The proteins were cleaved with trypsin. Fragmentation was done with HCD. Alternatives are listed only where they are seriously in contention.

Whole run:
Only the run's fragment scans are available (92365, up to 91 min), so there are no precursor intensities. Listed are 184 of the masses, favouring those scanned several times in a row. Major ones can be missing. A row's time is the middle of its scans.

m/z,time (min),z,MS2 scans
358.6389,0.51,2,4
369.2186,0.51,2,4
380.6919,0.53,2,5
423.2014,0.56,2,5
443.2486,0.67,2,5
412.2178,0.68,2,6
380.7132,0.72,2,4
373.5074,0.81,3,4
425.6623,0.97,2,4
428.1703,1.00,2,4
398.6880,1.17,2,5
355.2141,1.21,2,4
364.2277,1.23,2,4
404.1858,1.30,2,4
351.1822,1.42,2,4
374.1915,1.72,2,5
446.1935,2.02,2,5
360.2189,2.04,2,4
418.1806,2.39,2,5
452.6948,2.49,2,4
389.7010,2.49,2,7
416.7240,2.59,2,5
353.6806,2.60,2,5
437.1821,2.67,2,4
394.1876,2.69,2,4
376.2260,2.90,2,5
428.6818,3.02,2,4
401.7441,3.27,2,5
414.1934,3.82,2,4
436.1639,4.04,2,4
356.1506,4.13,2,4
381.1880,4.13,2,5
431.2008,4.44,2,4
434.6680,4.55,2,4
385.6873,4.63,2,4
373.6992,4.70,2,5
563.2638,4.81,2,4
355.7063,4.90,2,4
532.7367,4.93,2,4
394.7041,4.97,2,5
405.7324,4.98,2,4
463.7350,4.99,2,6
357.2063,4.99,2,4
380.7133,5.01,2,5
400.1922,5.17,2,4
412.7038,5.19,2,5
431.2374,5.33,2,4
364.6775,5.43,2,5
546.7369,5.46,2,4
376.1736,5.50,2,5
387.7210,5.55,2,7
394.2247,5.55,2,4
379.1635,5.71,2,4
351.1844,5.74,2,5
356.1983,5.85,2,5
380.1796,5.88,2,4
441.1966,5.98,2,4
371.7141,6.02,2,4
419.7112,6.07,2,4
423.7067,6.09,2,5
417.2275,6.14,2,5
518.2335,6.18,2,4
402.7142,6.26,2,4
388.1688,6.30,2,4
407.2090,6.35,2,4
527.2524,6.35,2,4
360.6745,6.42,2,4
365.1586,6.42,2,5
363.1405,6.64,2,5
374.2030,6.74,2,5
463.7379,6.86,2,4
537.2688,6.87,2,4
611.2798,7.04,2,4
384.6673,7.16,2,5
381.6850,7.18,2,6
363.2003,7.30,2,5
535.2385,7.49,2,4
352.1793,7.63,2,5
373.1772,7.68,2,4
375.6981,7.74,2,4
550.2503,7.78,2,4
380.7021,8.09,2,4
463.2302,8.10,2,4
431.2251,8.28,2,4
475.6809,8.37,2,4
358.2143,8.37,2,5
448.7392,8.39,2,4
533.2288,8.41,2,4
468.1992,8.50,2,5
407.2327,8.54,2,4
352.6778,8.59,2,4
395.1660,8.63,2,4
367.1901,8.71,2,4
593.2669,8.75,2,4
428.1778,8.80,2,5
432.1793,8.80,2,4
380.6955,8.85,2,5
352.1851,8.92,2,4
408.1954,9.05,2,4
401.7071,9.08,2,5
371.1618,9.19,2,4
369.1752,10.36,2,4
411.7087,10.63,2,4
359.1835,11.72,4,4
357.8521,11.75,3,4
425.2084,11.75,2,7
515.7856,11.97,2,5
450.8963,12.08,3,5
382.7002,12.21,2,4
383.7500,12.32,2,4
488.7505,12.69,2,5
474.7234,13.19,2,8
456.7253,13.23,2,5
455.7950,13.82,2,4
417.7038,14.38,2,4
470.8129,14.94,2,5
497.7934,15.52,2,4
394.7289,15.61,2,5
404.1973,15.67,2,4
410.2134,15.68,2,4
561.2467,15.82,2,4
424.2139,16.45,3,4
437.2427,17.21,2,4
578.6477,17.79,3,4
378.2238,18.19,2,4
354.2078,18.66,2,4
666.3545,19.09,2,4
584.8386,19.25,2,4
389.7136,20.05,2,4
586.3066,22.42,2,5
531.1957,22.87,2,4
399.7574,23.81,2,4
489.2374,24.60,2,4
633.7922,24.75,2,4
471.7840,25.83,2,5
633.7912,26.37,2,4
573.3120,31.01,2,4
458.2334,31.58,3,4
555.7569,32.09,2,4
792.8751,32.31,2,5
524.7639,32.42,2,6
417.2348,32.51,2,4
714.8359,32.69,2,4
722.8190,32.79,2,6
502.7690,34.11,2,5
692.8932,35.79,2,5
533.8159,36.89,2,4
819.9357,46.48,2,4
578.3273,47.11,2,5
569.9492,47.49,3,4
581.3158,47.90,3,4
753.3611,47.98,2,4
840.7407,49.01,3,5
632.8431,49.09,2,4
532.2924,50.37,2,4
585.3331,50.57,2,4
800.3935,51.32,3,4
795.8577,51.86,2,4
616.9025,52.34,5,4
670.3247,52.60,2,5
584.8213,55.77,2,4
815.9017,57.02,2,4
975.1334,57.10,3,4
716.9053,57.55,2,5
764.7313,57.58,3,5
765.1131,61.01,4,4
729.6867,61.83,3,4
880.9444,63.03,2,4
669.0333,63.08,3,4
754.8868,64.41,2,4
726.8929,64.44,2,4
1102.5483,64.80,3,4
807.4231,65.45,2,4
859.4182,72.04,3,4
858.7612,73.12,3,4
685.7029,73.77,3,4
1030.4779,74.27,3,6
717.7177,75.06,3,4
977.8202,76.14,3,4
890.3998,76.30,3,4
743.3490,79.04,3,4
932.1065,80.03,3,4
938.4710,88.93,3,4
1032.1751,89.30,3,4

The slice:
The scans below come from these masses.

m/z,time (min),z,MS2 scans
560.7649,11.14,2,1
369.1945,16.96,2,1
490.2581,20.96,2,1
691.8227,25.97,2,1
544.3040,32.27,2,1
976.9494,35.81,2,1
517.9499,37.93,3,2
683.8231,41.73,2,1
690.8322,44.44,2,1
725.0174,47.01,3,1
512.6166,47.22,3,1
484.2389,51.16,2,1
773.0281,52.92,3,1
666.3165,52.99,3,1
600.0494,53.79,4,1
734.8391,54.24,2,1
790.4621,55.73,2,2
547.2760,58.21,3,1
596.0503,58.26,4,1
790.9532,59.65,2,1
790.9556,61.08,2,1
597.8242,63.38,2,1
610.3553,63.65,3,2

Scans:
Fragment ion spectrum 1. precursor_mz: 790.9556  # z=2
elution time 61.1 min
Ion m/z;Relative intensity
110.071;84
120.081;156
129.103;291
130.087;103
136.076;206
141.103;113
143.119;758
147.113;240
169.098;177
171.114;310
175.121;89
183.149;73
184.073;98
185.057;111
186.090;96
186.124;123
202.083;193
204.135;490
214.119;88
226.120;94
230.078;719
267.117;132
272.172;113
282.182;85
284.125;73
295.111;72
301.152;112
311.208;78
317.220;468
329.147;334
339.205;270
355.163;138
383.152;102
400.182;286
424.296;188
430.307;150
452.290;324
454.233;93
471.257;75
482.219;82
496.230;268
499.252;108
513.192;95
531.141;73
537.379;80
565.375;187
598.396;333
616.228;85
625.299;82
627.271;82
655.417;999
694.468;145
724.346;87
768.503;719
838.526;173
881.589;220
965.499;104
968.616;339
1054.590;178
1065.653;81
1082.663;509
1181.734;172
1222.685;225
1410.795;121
Peak labels:
y1 +K: 147.113
y2 +G: 204.135
y3 +I: 317.220
y4 +L: 430.307
y6 +PA: 598.396
y7 +G: 655.417
y8 +I: 768.503
y9 +I: 881.589
y10 +S: 968.616
y11 +N: 1082.663
y12 +V: 1181.734
y14 +N(+0.98)N: 1410.795
b2 +AV: 171.114
b4 +N(+0.98)N: 400.182
b5 +V: 499.252
y1-H2O: 129.103
y1-NH3: 130.087
y2-H2O: 186.124
b4-NH3: 383.152
b10-H2O: 965.499
a2: 143.119
a5: 471.257
int(PA-CO): 141.103
int(PA): 169.098
int(NS-H2O): 184.073
int(NS): 202.083
int(NV): 214.119
int(GPA): 226.120
int(N(+0.98)N): 230.078
int(PAL): 282.182
int(VNS): 301.152
int(VN(+0.98)N): 329.147
int(IGPA): 339.205
int(PALIG): 452.290
Best hit: AVN(+0.98)NVNSIIGPALIGK, fair; AVNN(+0.98)VNSIIGPALIGK, speculative
The fragments leave the site open.

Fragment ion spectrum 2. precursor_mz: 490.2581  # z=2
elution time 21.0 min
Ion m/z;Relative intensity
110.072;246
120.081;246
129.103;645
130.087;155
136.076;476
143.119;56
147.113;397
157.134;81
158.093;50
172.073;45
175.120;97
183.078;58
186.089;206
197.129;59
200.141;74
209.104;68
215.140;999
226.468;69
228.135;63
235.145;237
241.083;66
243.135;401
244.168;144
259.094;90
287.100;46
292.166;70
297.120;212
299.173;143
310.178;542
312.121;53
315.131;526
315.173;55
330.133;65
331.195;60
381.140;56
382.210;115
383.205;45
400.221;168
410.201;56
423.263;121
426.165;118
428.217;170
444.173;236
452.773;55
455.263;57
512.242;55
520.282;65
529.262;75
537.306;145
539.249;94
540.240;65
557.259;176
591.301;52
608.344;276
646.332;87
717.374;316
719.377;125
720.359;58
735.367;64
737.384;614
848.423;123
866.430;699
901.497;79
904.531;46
Peak labels:
y1 +K: 147.113
y2 +Y: 310.178
y3 +I: 423.263
y4 +N: 537.306
y5 +A: 608.344
y6 +E: 737.384
y7 +E: 866.430
b2 +IE: 243.135
b5 +EAN: 557.259
y1-H2O: 129.103
y1-NH3: 130.087
y2-H2O: 292.166
y4-NH3: 520.282
y6-H2O: 719.377
y6-NH3: 720.359
y7-H2O: 848.423
b5-H2O: 539.249
a2: 215.140
a5: 529.262
int(AN-CO): 158.093
int(AN): 186.089
int(NI-CO): 200.141
int(NI): 228.135
int(EE-H2O): 241.083
int(EE): 259.094
int(EAN-H2O): 297.120
int(ANI): 299.173
int(EEA-H2O): 312.121
int(EAN): 315.131
int(EEA): 330.133
int(EANI): 428.217
int(EEAN): 444.173
Imm-Y: 136.076
Best hit: IEEANIYK, firm

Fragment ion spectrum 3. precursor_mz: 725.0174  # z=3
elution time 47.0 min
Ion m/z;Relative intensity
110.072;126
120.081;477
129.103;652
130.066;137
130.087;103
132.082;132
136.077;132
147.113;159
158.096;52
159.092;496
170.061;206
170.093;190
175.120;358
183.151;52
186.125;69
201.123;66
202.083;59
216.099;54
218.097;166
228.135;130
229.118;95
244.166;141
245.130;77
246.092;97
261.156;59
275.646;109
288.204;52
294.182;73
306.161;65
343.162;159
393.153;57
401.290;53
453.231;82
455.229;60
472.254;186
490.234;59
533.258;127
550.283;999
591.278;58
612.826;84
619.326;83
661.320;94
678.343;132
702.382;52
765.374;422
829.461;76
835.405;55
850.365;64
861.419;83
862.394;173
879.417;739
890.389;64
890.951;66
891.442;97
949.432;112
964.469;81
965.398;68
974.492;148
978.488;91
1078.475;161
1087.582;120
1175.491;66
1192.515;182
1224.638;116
Peak labels:
y1 +R: 175.120
y2 +I: 288.204
y3 +L: 401.290
y8: 974.492
y9 +I: 1087.582
y10 +H: 1224.638
y10++: 612.826
y16++: 890.951
b2 +NM: 246.092
b11-H2O++: 591.278
a2: 218.097
Imm-H: 110.072
Imm-F: 120.081
Best hit: NMFAEGEAVHINSQEDLIR, good

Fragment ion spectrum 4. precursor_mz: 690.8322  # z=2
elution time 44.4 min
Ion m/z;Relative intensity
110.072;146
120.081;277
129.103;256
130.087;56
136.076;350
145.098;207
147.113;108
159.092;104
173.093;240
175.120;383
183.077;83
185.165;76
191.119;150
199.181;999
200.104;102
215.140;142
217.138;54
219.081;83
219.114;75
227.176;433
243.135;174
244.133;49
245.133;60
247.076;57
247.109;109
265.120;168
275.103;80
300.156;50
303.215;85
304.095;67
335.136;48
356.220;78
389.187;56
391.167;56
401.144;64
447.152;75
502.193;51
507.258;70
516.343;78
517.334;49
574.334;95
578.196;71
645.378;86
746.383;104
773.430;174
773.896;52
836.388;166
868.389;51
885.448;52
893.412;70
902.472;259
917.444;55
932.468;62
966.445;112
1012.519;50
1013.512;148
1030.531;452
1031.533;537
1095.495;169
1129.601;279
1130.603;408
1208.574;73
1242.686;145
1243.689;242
Peak labels: no ion series assigned
Best hit: unassigned

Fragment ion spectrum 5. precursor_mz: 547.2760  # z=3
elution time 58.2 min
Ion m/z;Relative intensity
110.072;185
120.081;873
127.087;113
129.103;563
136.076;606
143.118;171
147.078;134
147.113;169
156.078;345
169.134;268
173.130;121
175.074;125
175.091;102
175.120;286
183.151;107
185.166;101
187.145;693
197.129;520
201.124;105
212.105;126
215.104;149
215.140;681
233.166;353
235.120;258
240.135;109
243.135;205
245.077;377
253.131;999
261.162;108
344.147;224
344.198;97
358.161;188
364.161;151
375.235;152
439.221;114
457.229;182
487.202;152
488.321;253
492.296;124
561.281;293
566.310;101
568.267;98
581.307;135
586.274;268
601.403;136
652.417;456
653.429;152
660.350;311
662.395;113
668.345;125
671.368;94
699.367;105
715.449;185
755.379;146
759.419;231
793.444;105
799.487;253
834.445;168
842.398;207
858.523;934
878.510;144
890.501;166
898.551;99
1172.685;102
Peak labels:
y1 +H: 156.078
y2 +P: 253.131
y5 +SIQ: 581.307
y6 +S: 668.345
y7 +S: 755.379
y8 +S: 842.398
b2 +EL: 243.135
b4 +VD: 457.229
b5 +E: 586.274
b6 +I: 699.367
y2-H2O: 235.120
y3-NH3: 364.161
b4-H2O: 439.221
b5-H2O: 568.267
a2: 215.140
a6: 671.368
int(VDE): 344.147
int(DEI): 358.161
Imm-H: 110.072
Best hit: ELVDEIVSSSSIQPH, firm

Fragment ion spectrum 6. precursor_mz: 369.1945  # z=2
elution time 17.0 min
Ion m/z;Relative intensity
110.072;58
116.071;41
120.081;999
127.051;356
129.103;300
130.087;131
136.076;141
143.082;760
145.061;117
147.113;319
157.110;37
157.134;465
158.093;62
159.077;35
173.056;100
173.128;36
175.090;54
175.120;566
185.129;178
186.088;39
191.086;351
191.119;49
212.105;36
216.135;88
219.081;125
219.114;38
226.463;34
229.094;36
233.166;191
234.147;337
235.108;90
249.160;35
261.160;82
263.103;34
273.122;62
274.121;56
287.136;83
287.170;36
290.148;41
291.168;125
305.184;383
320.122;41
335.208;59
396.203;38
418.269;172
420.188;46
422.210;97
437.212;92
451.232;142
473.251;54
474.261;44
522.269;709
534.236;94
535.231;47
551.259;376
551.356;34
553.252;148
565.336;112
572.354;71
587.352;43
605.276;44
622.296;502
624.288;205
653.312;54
Peak labels:
y1 +K: 147.113
y2 +S: 234.147
y3 +A: 305.184
y4 +I: 418.269
y5 +F: 565.336
b2 +GD: 173.056
b3 +F: 320.122
y1-H2O: 129.103
y1-NH3: 130.087
y2-H2O: 216.135
y3-H2O: 287.170
a2: 145.061
Imm-F: 120.081
Best hit: GDFIASK, fair

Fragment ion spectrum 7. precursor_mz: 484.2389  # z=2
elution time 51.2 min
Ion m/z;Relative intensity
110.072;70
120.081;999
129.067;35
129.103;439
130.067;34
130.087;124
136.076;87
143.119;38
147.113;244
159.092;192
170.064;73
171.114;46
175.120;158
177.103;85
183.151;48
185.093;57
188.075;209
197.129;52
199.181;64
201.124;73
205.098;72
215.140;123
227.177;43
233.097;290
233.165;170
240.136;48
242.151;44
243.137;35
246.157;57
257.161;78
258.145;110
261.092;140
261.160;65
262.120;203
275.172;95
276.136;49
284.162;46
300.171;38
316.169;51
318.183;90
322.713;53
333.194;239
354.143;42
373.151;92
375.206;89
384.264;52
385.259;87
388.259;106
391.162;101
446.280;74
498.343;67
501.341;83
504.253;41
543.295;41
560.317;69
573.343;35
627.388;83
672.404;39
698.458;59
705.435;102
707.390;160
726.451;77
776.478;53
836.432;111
Peak labels:
y1 +K: 147.113
y2 +W: 333.194
y3 +L: 446.280
y4 +N: 560.317
y5 +F: 707.390
y6 +E: 836.432
b2 +ME: 261.092
y1-H2O: 129.103
y1-NH3: 130.087
y2-NH3: 316.169
y4-NH3: 543.295
a2: 233.097
int(EFN-H2O): 373.151
int(FNL): 375.206
int(EFN): 391.162
Imm-F: 120.081
Imm-W: 159.092
Best hit: MEFNLWK, firm
Further peaks fit a co-eluting peptide: FLKPSVAGFLLQK [z=3] - b2 261.160, y2 275.172, y3 388.259, y4 501.341, b5 573.343, y6 705.435

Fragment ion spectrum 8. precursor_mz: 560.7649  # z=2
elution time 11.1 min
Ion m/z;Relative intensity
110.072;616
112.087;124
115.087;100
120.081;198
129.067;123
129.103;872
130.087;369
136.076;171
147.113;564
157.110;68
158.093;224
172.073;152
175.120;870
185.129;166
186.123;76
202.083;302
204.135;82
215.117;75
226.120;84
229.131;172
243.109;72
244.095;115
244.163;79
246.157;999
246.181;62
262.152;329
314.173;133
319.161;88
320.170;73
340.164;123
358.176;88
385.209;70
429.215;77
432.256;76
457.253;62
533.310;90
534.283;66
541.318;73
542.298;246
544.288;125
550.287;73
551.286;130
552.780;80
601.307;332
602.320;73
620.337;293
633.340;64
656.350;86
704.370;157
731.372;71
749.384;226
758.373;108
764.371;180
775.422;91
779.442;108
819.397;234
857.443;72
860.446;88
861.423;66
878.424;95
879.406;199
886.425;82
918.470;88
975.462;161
Peak labels:
y1 +R: 175.120
y2 +S: 262.152
y4 +GI: 432.256
y5 +T: 533.310
y6 +S: 620.337
y7 +E: 749.384
y8 +E: 878.424
b2 +GA: 129.067
b3 +N: 243.109
y1-H2O: 157.110
y1-NH3: 158.093
y6-H2O: 602.320
y7-H2O: 731.372
a3: 215.117
Imm-R-NH3: 112.087
Best hit: GANEESTGISR, firm

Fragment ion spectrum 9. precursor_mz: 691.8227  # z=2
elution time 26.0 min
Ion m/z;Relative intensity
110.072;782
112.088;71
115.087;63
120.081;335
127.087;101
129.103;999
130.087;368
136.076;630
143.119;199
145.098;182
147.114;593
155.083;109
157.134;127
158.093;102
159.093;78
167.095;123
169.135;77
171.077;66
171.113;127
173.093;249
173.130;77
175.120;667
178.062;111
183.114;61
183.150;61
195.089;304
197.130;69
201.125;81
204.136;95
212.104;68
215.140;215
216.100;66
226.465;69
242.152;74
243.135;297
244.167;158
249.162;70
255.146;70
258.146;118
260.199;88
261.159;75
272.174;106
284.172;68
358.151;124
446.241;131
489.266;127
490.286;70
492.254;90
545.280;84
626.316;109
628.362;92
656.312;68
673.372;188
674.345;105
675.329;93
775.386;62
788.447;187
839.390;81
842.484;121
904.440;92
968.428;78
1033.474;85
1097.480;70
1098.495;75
Peak labels:
y1 +K: 147.114
y4 +ELT: 490.286
y7 +SM(+15.99)D: 839.390
y8 +E: 968.428
y9 +E: 1097.480
b2 +TA: 173.093
y1-H2O: 129.103
y1-NH3: 130.087
y7-CH4SO: 775.386
y9-CH4SO: 1033.474
b2-H2O: 155.083
a2: 145.098
Best hit: TAIEESM(+15.99)DELTK, firm

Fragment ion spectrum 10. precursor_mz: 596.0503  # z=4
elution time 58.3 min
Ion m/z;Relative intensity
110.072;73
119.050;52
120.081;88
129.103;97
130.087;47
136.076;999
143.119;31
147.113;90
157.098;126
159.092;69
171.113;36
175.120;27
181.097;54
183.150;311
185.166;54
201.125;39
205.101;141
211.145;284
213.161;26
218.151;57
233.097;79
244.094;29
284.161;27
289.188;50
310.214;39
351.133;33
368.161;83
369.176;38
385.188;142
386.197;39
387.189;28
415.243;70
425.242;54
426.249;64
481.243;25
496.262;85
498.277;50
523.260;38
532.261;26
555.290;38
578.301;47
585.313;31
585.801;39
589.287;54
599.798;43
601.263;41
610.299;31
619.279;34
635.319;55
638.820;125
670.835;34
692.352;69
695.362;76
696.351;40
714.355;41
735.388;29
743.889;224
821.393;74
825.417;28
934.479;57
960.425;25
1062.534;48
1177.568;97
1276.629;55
Peak labels:
y1 +K: 147.113
y2 +A: 218.151
y3 +A: 289.188
y4 +H: 426.249
y5 +E: 555.290
y6 +H: 692.352
y7 +E: 821.393
y8 +L: 934.479
y9 +Q: 1062.534
y10 +D: 1177.568
y10++: 589.287
y11 +V: 1276.629
y11++: 638.820
y12++ +L: 695.362
y13++ +P: 743.889
y13+++: 496.262
y14++ +Y: 825.417
b2 +TM: 233.097
b6: 619.279
y1-H2O: 129.103
y1-NH3: 130.087
y2-NH3: 201.125
y9-NH3++: 523.260
b4-H2O: 385.188
b6-H2O: 601.263
b7-H2O: 714.355
a2: 205.101
int(LG-CO): 143.119
int(LG): 171.113
int(PL-CO): 183.150
int(LV-CO): 185.166
int(PL): 211.145
int(LV): 213.161
int(DQ): 244.094
int(PLV): 310.214
int(LGES): 387.189
int(PLVD): 425.242
Imm-H: 110.072
Imm-Y: 136.076
Best hit: TMLGESLYPLVDQLEHEHAAK, firm

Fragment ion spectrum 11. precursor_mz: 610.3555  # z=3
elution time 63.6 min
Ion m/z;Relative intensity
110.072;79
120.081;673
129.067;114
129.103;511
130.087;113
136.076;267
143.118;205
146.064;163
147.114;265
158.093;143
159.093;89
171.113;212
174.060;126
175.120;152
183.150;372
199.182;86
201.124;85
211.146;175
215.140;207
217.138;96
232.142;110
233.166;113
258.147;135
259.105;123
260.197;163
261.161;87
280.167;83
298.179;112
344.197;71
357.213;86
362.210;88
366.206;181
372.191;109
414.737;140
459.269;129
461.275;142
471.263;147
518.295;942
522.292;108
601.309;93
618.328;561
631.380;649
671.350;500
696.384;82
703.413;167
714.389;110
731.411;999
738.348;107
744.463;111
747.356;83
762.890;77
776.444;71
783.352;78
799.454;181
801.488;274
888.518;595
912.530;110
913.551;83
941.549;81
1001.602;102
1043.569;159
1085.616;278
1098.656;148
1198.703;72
Peak labels:
y1 +K: 147.114
y2 +L: 260.197
y4 +SN: 461.275
y5 +G: 518.295
y6 +L: 631.380
y7 +L: 744.463
y8 +G: 801.488
y9 +S: 888.518
y10 +I: 1001.602
y11 +P: 1098.656
b4: 471.263
b5 +F: 618.328
b6 +L: 731.411
b6++: 366.206
b7++ +P: 414.737
b8 +I: 941.549
b10 +SG: 1085.616
b11 +L: 1198.703
y1-H2O: 129.103
y1-NH3: 130.087
y3-NH3: 357.213
b5-NH3: 601.309
b6-NH3: 714.389
b15-H2O++: 776.444
a6: 703.413
a8: 913.551
int(GL-CO): 143.118
int(GL): 171.113
int(LP-CO): 183.150
int(IS): 201.124
int(LP): 211.146
int(FL-CO): 233.166
int(ISG): 258.147
int(GSN): 259.105
int(FL): 261.161
int(PIS-H2O): 280.167
int(PIS): 298.179
int(LGSN): 372.191
Imm-F: 120.081
Best hit: KDVQFLPISGLLGSNLK, firm

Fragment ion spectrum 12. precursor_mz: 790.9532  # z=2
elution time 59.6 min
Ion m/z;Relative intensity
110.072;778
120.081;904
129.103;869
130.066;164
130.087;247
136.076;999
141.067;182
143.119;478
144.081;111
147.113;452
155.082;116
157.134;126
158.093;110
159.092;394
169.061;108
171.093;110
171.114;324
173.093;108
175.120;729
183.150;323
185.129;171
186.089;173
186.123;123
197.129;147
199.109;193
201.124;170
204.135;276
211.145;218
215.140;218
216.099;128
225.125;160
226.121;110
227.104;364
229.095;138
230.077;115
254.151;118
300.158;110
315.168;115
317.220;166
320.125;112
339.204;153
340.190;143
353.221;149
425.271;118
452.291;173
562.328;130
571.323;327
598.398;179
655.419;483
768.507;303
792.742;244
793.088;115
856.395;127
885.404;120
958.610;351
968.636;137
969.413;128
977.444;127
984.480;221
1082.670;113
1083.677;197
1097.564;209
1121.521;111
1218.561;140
Peak labels:
y1 +K: 147.113
y2 +G: 204.135
y3 +I: 317.220
y6 +PAL: 598.398
y7 +G: 655.419
y8 +I: 768.507
y10 +SI: 968.636
y11 +N: 1082.670
b2 +AV: 171.114
y1-H2O: 129.103
y1-NH3: 130.087
y2-H2O: 186.123
a2: 143.119
Best hit: AVNN(+0.98)VNSIIGPALIGK, tentative; AVN(+0.98)NVNSIIGPALIGK, tentative
The fragments leave the site open.

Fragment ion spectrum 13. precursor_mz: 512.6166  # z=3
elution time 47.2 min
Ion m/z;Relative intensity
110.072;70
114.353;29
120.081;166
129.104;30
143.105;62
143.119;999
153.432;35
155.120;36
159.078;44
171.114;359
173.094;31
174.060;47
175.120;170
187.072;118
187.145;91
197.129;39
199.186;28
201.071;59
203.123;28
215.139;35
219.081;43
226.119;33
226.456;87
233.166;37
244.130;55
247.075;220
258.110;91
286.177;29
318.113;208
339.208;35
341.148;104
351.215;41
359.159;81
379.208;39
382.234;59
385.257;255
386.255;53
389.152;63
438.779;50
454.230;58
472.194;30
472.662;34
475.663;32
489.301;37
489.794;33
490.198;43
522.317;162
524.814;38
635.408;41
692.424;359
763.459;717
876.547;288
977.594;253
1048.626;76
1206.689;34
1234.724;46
Peak labels:
y1 +R: 175.120
y3 +PL: 385.257
y4 +H: 522.317
y5 +L: 635.408
y6 +G: 692.424
y7 +A: 763.459
y7++: 382.234
y8 +I: 876.547
y8++: 438.779
y9 +T: 977.594
y9++: 489.301
y10 +A: 1048.626
y10++: 524.814
b2 +AV: 171.114
a2: 143.119
int(DA-CO): 159.078
int(AT): 173.094
int(DA): 187.072
int(TI-CO): 187.145
int(TI-H2O): 197.129
int(TI): 215.139
int(MD-CO): 219.081
int(AAT-H2O): 226.119
int(AAT): 244.130
int(MD): 247.075
int(DAA): 258.110
int(ATI): 286.177
int(MDA): 318.113
int(DAAT): 359.159
int(AGLH): 379.208
int(MDAA): 389.152
Imm-H: 110.072
Best hit: AVMDAATIAGLHPLR, firm

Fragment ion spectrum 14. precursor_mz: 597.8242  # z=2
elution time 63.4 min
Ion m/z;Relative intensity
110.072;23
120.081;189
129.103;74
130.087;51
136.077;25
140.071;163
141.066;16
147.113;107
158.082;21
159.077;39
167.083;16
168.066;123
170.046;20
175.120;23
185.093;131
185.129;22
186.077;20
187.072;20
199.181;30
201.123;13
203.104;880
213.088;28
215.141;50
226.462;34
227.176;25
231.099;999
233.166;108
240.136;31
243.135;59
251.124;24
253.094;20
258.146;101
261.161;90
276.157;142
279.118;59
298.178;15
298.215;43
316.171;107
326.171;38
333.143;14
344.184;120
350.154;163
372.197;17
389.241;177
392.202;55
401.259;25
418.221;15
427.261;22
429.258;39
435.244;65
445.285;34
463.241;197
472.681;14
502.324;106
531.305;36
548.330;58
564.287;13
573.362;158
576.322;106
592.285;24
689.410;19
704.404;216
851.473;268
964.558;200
Peak labels:
y1 +K: 147.113
y2 +E: 276.157
y3 +I: 389.241
y4 +L: 502.324
y5 +A: 573.362
y6 +M: 704.404
y7 +F: 851.473
y8 +L: 964.558
b2 +TE: 231.099
b3 +L: 344.184
y1-H2O: 129.103
y1-NH3: 130.087
y2-H2O: 258.146
b2-H2O: 213.088
b3-H2O: 326.171
a2: 203.104
int(AL): 185.129
int(LI-CO): 199.181
int(EL-CO): 215.141
int(LI): 227.176
int(LF-CO): 233.166
int(EL): 243.135
int(FM-CO): 251.124
int(LF): 261.161
int(FM): 279.118
int(ALI): 298.215
int(MAL): 316.171
int(FMA): 350.154
int(LFM): 392.202
int(MALI): 429.258
int(LFMA): 463.241
Imm-F: 120.081
Best hit: TELFMALIEK, firm

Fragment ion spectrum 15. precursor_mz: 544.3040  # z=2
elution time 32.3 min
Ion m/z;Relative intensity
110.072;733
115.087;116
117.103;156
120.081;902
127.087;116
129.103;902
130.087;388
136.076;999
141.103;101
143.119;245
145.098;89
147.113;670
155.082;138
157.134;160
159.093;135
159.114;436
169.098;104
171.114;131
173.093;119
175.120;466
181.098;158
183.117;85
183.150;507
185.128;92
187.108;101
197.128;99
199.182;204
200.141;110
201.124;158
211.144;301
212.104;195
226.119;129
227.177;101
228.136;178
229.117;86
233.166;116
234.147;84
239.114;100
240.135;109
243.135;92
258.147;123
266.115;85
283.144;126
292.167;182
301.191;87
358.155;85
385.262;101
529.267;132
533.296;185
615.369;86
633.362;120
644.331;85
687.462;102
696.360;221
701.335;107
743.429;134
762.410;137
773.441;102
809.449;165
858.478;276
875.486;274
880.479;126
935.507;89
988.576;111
Peak labels:
y1 +K: 147.113
y7: 773.441
b2 +SV: 187.108
y1-H2O: 129.103
y1-NH3: 130.087
y2-H2O: 258.147
b2-H2O: 169.098
a2: 159.114
Best hit: SVQALEAIEK, speculative; LSGSIPSEIGK, speculative
Different peptides fit this precursor.

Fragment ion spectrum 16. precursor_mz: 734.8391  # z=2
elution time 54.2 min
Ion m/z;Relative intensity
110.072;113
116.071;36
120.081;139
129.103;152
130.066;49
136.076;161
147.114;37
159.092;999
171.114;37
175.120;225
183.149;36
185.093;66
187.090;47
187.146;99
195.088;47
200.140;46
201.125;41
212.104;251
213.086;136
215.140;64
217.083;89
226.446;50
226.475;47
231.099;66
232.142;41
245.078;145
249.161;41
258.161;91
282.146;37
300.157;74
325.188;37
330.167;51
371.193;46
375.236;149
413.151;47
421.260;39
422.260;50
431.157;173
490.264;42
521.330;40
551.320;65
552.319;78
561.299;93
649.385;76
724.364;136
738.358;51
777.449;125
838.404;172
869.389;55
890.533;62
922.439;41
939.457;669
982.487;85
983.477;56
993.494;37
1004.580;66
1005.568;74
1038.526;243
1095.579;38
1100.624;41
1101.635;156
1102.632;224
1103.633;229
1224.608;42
Peak labels:
y1 +R: 175.120
y3 +LS: 375.236
y4 +D: 490.264
y5 +A: 561.299
y6 +Y: 724.364
y7 +N: 838.404
y8 +T: 939.457
y9 +V: 1038.526
y10 +W: 1224.608
b2 +DE: 245.078
b3 +W: 431.157
y8-NH3: 922.439
b3-H2O: 413.151
a2: 217.083
int(VT): 201.125
int(ADL): 300.157
Imm-Y: 136.076
Imm-W: 159.092
Best hit: DEWVTNYADLSR, firm

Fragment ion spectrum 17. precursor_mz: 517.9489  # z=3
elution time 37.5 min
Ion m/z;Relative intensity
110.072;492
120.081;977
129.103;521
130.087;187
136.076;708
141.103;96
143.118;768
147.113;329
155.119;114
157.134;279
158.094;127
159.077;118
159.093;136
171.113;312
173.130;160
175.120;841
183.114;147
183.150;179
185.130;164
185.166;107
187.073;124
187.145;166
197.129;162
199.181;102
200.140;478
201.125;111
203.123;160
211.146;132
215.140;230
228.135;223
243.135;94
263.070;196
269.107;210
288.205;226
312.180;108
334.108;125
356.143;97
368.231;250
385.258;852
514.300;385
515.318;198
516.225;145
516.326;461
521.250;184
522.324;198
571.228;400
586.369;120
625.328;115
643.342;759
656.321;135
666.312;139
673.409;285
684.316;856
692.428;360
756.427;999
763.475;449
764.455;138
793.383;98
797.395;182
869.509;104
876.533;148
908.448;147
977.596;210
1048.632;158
Relative to scan 13, the neutral mass is about 16.00 Da heavier. Recurring here: scan 13's b2, y1, y3, y4, y6, y9 and y10.
Peak labels:
y1 +R: 175.120
y2 +L: 288.205
y3 +P: 385.258
y4 +H: 522.324
y6 +GL: 692.428
y9 +TIA: 977.596
y10 +A: 1048.632
b2 +AV: 171.113
y1-NH3: 158.094
y3-NH3: 368.231
a2: 143.118
int(M(+15.99)DA): 334.108
Imm-H: 110.072
Best hit: AVM(+15.99)DAATIAGLHPLR, firm

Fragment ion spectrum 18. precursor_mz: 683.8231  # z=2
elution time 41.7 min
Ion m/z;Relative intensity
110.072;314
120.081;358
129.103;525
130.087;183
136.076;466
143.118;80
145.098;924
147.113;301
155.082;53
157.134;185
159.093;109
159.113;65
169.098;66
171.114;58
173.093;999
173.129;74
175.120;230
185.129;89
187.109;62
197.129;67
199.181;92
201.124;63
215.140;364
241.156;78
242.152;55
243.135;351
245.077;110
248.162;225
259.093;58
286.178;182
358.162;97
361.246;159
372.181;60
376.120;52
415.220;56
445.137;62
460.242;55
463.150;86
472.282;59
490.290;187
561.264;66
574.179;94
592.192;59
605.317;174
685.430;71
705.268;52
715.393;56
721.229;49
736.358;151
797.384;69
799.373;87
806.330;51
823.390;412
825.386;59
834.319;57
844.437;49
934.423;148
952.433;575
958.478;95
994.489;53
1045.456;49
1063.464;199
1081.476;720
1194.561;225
Against scan 9, the neutral mass is about 16.00 Da lighter. Shared peaks include that scan's b2, y1 and y4. Shifted by that mass: scan 9's y7 to 823.390, y8 to 952.433, y9 to 1081.476.
Peak labels:
y1 +K: 147.113
y2 +T: 248.162
y3 +L: 361.246
y4 +E: 490.290
y5 +D: 605.317
y6 +M: 736.358
y7 +S: 823.390
y8 +E: 952.433
y9 +E: 1081.476
y10 +I: 1194.561
b2 +TA: 173.093
b3 +I: 286.178
b4 +E: 415.220
y1-H2O: 129.103
y1-NH3: 130.087
y4-H2O: 472.282
y8-H2O: 934.423
y9-H2O: 1063.464
b2-H2O: 155.082
a2: 145.098
int(AI-CO): 157.134
int(AI): 185.129
int(LT-H2O): 197.129
int(LT): 215.140
int(IE): 243.135
int(DE): 245.077
int(EE): 259.093
int(DEL): 358.162
int(IEE): 372.181
int(MDE): 376.120
int(ESMD): 463.150
Best hit: TAIEESMDELTK, firm
Further peaks fit a co-eluting peptide: IGANEPSQLAINENANGLAR [z=3] - b2 171.114, y1 175.120, b3 242.152, y7 715.393, b8 797.384, y8 844.437, y9 958.478

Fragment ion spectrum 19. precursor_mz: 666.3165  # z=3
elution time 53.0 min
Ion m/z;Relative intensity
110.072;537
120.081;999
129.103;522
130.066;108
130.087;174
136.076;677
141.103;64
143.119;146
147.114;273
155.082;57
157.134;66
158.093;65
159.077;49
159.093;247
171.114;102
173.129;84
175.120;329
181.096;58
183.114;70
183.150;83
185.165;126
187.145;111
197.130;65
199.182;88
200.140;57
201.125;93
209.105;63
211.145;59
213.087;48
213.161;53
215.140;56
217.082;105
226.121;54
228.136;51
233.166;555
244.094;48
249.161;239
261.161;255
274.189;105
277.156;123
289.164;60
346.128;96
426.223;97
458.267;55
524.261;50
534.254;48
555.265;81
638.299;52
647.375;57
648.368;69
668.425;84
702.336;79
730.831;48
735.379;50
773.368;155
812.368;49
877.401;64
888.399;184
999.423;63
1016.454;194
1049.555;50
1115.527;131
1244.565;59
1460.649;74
Peak labels:
y1 +R: 175.120
y2 +N: 289.164
y3 +H: 426.223
y4 +E: 555.265
y5 +F: 702.336
y6 +A: 773.368
y7 +D: 888.399
y8 +Q: 1016.454
y9 +V: 1115.527
y10 +E: 1244.565
y12 +SE: 1460.649
y12++: 730.831
y13++ +Y: 812.368
b2 +FI: 261.161
y1-NH3: 158.093
y8-NH3: 999.423
b6-H2O: 735.379
a2: 233.166
int(VQ-CO): 200.140
int(SE): 217.082
int(VQ): 228.136
int(QD): 244.094
int(IY-CO): 249.161
int(IY): 277.156
int(SEE): 346.128
Imm-H: 110.072
Imm-F: 120.081
Imm-Y: 136.076
Best hit: FIIYSEEVQDAFEHNR, firm

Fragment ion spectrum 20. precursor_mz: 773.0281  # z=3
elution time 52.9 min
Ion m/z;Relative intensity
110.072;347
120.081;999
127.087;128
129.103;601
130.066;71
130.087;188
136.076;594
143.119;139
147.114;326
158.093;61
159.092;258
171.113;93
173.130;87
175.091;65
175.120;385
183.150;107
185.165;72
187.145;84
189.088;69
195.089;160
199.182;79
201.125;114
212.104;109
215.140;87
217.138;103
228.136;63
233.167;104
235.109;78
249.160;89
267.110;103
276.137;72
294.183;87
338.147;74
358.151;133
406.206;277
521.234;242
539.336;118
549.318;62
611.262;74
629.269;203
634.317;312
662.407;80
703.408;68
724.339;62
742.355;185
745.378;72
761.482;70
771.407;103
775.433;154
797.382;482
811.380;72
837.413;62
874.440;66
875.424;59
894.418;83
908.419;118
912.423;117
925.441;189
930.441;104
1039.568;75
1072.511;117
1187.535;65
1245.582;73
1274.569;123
Peak labels:
y1 +R: 175.120
y4 +SSG: 406.206
y5 +D: 521.234
y6 +I: 634.317
y7 +Y: 797.382
y8 +Q: 925.441
y9 +F: 1072.511
y10 +D: 1187.535
y11 +S: 1274.569
b2 +EH: 267.110
b3 +A: 338.147
b5 +YQ: 629.269
b6 +I: 742.355
b8 +ST: 930.441
b11 +LSD: 1245.582
y1-NH3: 158.093
y8-NH3: 908.419
b5-H2O: 611.262
b6-H2O: 724.339
b7-H2O: 811.380
b8-H2O: 912.423
int(IS-CO): 173.130
int(TL-CO): 187.145
int(ST): 189.088
int(IS): 201.125
int(TL): 215.140
int(AY): 235.109
int(FQ): 276.137
Imm-H: 110.072
Imm-F: 120.081
Imm-Y: 136.076
Best hit: EHAYQISTLSDFQYIDSSGR, firm

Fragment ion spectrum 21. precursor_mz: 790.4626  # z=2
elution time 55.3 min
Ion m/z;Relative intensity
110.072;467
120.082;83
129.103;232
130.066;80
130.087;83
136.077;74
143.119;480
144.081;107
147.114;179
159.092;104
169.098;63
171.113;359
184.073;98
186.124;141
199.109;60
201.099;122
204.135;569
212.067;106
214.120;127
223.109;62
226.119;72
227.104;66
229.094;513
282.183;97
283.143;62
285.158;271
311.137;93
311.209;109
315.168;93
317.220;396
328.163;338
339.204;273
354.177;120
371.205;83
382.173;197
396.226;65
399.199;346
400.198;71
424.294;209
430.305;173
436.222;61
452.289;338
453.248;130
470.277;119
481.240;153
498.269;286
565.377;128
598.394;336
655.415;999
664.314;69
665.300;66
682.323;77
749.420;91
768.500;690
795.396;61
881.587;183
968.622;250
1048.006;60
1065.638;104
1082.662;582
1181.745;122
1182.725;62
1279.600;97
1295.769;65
Peak labels:
y1 +K: 147.114
y2 +G: 204.135
y3 +I: 317.220
y4 +L: 430.305
y6 +PA: 598.394
y7 +G: 655.415
y8 +I: 768.500
y9 +I: 881.587
y10 +S: 968.622
y11 +N: 1082.662
y13 +NV: 1295.769
b2 +AV: 171.113
b3 +N: 285.158
b4 +N: 399.199
b5 +V: 498.269
y1-H2O: 129.103
y1-NH3: 130.087
y2-H2O: 186.124
y11-NH3: 1065.638
b4-NH3: 382.173
b5-NH3: 481.240
b7-NH3: 682.323
b8-NH3: 795.396
a2: 143.119
a4: 371.205
a5: 470.277
int(PA): 169.098
int(NN-CO): 201.099
int(VN): 214.120
int(GPA): 226.119
int(NN): 229.094
int(PAL): 282.183
int(NSI): 315.168
int(VNN): 328.163
int(IGPA): 339.204
int(PALIG): 452.289
Best hit: AVNNVNSIIGPALIGK, firm

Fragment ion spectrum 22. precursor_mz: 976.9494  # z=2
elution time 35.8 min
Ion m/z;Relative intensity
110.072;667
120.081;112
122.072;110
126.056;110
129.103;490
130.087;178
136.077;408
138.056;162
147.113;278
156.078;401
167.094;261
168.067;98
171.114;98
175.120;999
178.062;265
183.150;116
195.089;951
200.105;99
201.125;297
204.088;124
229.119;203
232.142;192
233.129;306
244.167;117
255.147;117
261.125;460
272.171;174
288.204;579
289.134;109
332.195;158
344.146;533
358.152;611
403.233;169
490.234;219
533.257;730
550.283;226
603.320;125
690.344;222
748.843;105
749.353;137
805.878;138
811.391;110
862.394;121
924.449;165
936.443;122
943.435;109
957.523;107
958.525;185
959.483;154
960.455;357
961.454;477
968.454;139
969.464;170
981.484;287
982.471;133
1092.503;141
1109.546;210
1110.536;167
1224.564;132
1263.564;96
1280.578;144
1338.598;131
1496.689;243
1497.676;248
Peak labels:
y1 +R: 175.120
y2 +G: 232.142
y4 +EE: 490.234
y5 +L: 603.320
y6 +S: 690.344
y8 +PH: 924.449
y9 +G: 981.484
y10 +Q: 1109.546
y11 +D: 1224.564
y12 +N: 1338.598
y14 +GT: 1496.689
y14++: 748.843
b2 +DL: 229.119
b3 +D: 344.146
b12: 1263.564
y10-NH3: 1092.503
a2: 201.125
p-NH3++: 968.454
Imm-H: 110.072
Best hit: DLDIGTNDQGPHSLEEGR, firm

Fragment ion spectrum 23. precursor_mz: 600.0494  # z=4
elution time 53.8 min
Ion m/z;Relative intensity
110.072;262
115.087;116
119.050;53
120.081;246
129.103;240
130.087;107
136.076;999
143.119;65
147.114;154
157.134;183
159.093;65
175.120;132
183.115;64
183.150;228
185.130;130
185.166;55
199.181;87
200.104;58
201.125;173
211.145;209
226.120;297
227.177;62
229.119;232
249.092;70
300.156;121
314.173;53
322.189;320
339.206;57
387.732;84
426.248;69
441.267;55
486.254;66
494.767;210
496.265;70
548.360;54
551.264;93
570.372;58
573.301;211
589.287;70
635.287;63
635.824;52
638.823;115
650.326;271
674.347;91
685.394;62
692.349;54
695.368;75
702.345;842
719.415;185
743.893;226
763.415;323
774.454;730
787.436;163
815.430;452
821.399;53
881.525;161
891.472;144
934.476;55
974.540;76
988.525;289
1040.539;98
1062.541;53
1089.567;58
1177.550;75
Compared with scan 10, the neutral mass is about 16.00 Da heavier. The peaks in common include that scan's y8, y9, y10, y10++, y11++, y12++, y13++ and y13+++. Moved by the same mass: scan 10's b2 to 249.092, b6 to 635.287.
Peak labels:
y1 +K: 147.114
y4 +HAA: 426.248
y6 +HE: 692.349
y7 +E: 821.399
y8 +L: 934.476
y9 +Q: 1062.541
y10 +D: 1177.550
y10++: 589.287
y11++ +V: 638.823
y12++ +L: 695.368
y13++ +P: 743.893
y13+++: 496.265
b2 +TM(+15.99): 249.092
b6: 635.287
y1-H2O: 129.103
y1-NH3: 130.087
y2-NH3: 201.125
y6-H2O: 674.347
int(LGE): 300.156
Imm-H: 110.072
Imm-Y: 136.076
Best hit: TM(+15.99)LGESLYPLVDQLEHEHAAK, firm

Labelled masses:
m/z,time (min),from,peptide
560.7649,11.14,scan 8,GANEESTGISR
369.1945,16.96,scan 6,GDFIASK (uncertain)
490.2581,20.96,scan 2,IEEANIYK
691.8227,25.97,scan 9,TAIEESM(+15.99)DELTK
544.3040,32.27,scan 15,SVQALEAIEK (only a guess)
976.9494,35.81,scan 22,DLDIGTNDQGPHSLEEGR
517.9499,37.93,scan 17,AVM(+15.99)DAATIAGLHPLR
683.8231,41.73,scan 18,TAIEESMDELTK
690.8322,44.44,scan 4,unassigned
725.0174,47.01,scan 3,NMFAEGEAVHINSQEDLIR
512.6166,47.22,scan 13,AVMDAATIAGLHPLR
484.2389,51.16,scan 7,MEFNLWK
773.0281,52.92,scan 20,EHAYQISTLSDFQYIDSSGR
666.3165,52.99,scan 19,FIIYSEEVQDAFEHNR
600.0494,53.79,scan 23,TM(+15.99)LGESLYPLVDQLEHEHAAK
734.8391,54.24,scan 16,DEWVTNYADLSR
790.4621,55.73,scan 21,AVNNVNSIIGPALIGK
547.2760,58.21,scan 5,ELVDEIVSSSSIQPH
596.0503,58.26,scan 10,TMLGESLYPLVDQLEHEHAAK
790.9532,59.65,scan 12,AVNN(+0.98)VNSIIGPALIGK (site uncertain)
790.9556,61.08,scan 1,AVN(+0.98)NVNSIIGPALIGK (site uncertain)
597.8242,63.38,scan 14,TELFMALIEK
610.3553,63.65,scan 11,KDVQFLPISGLLGSNLK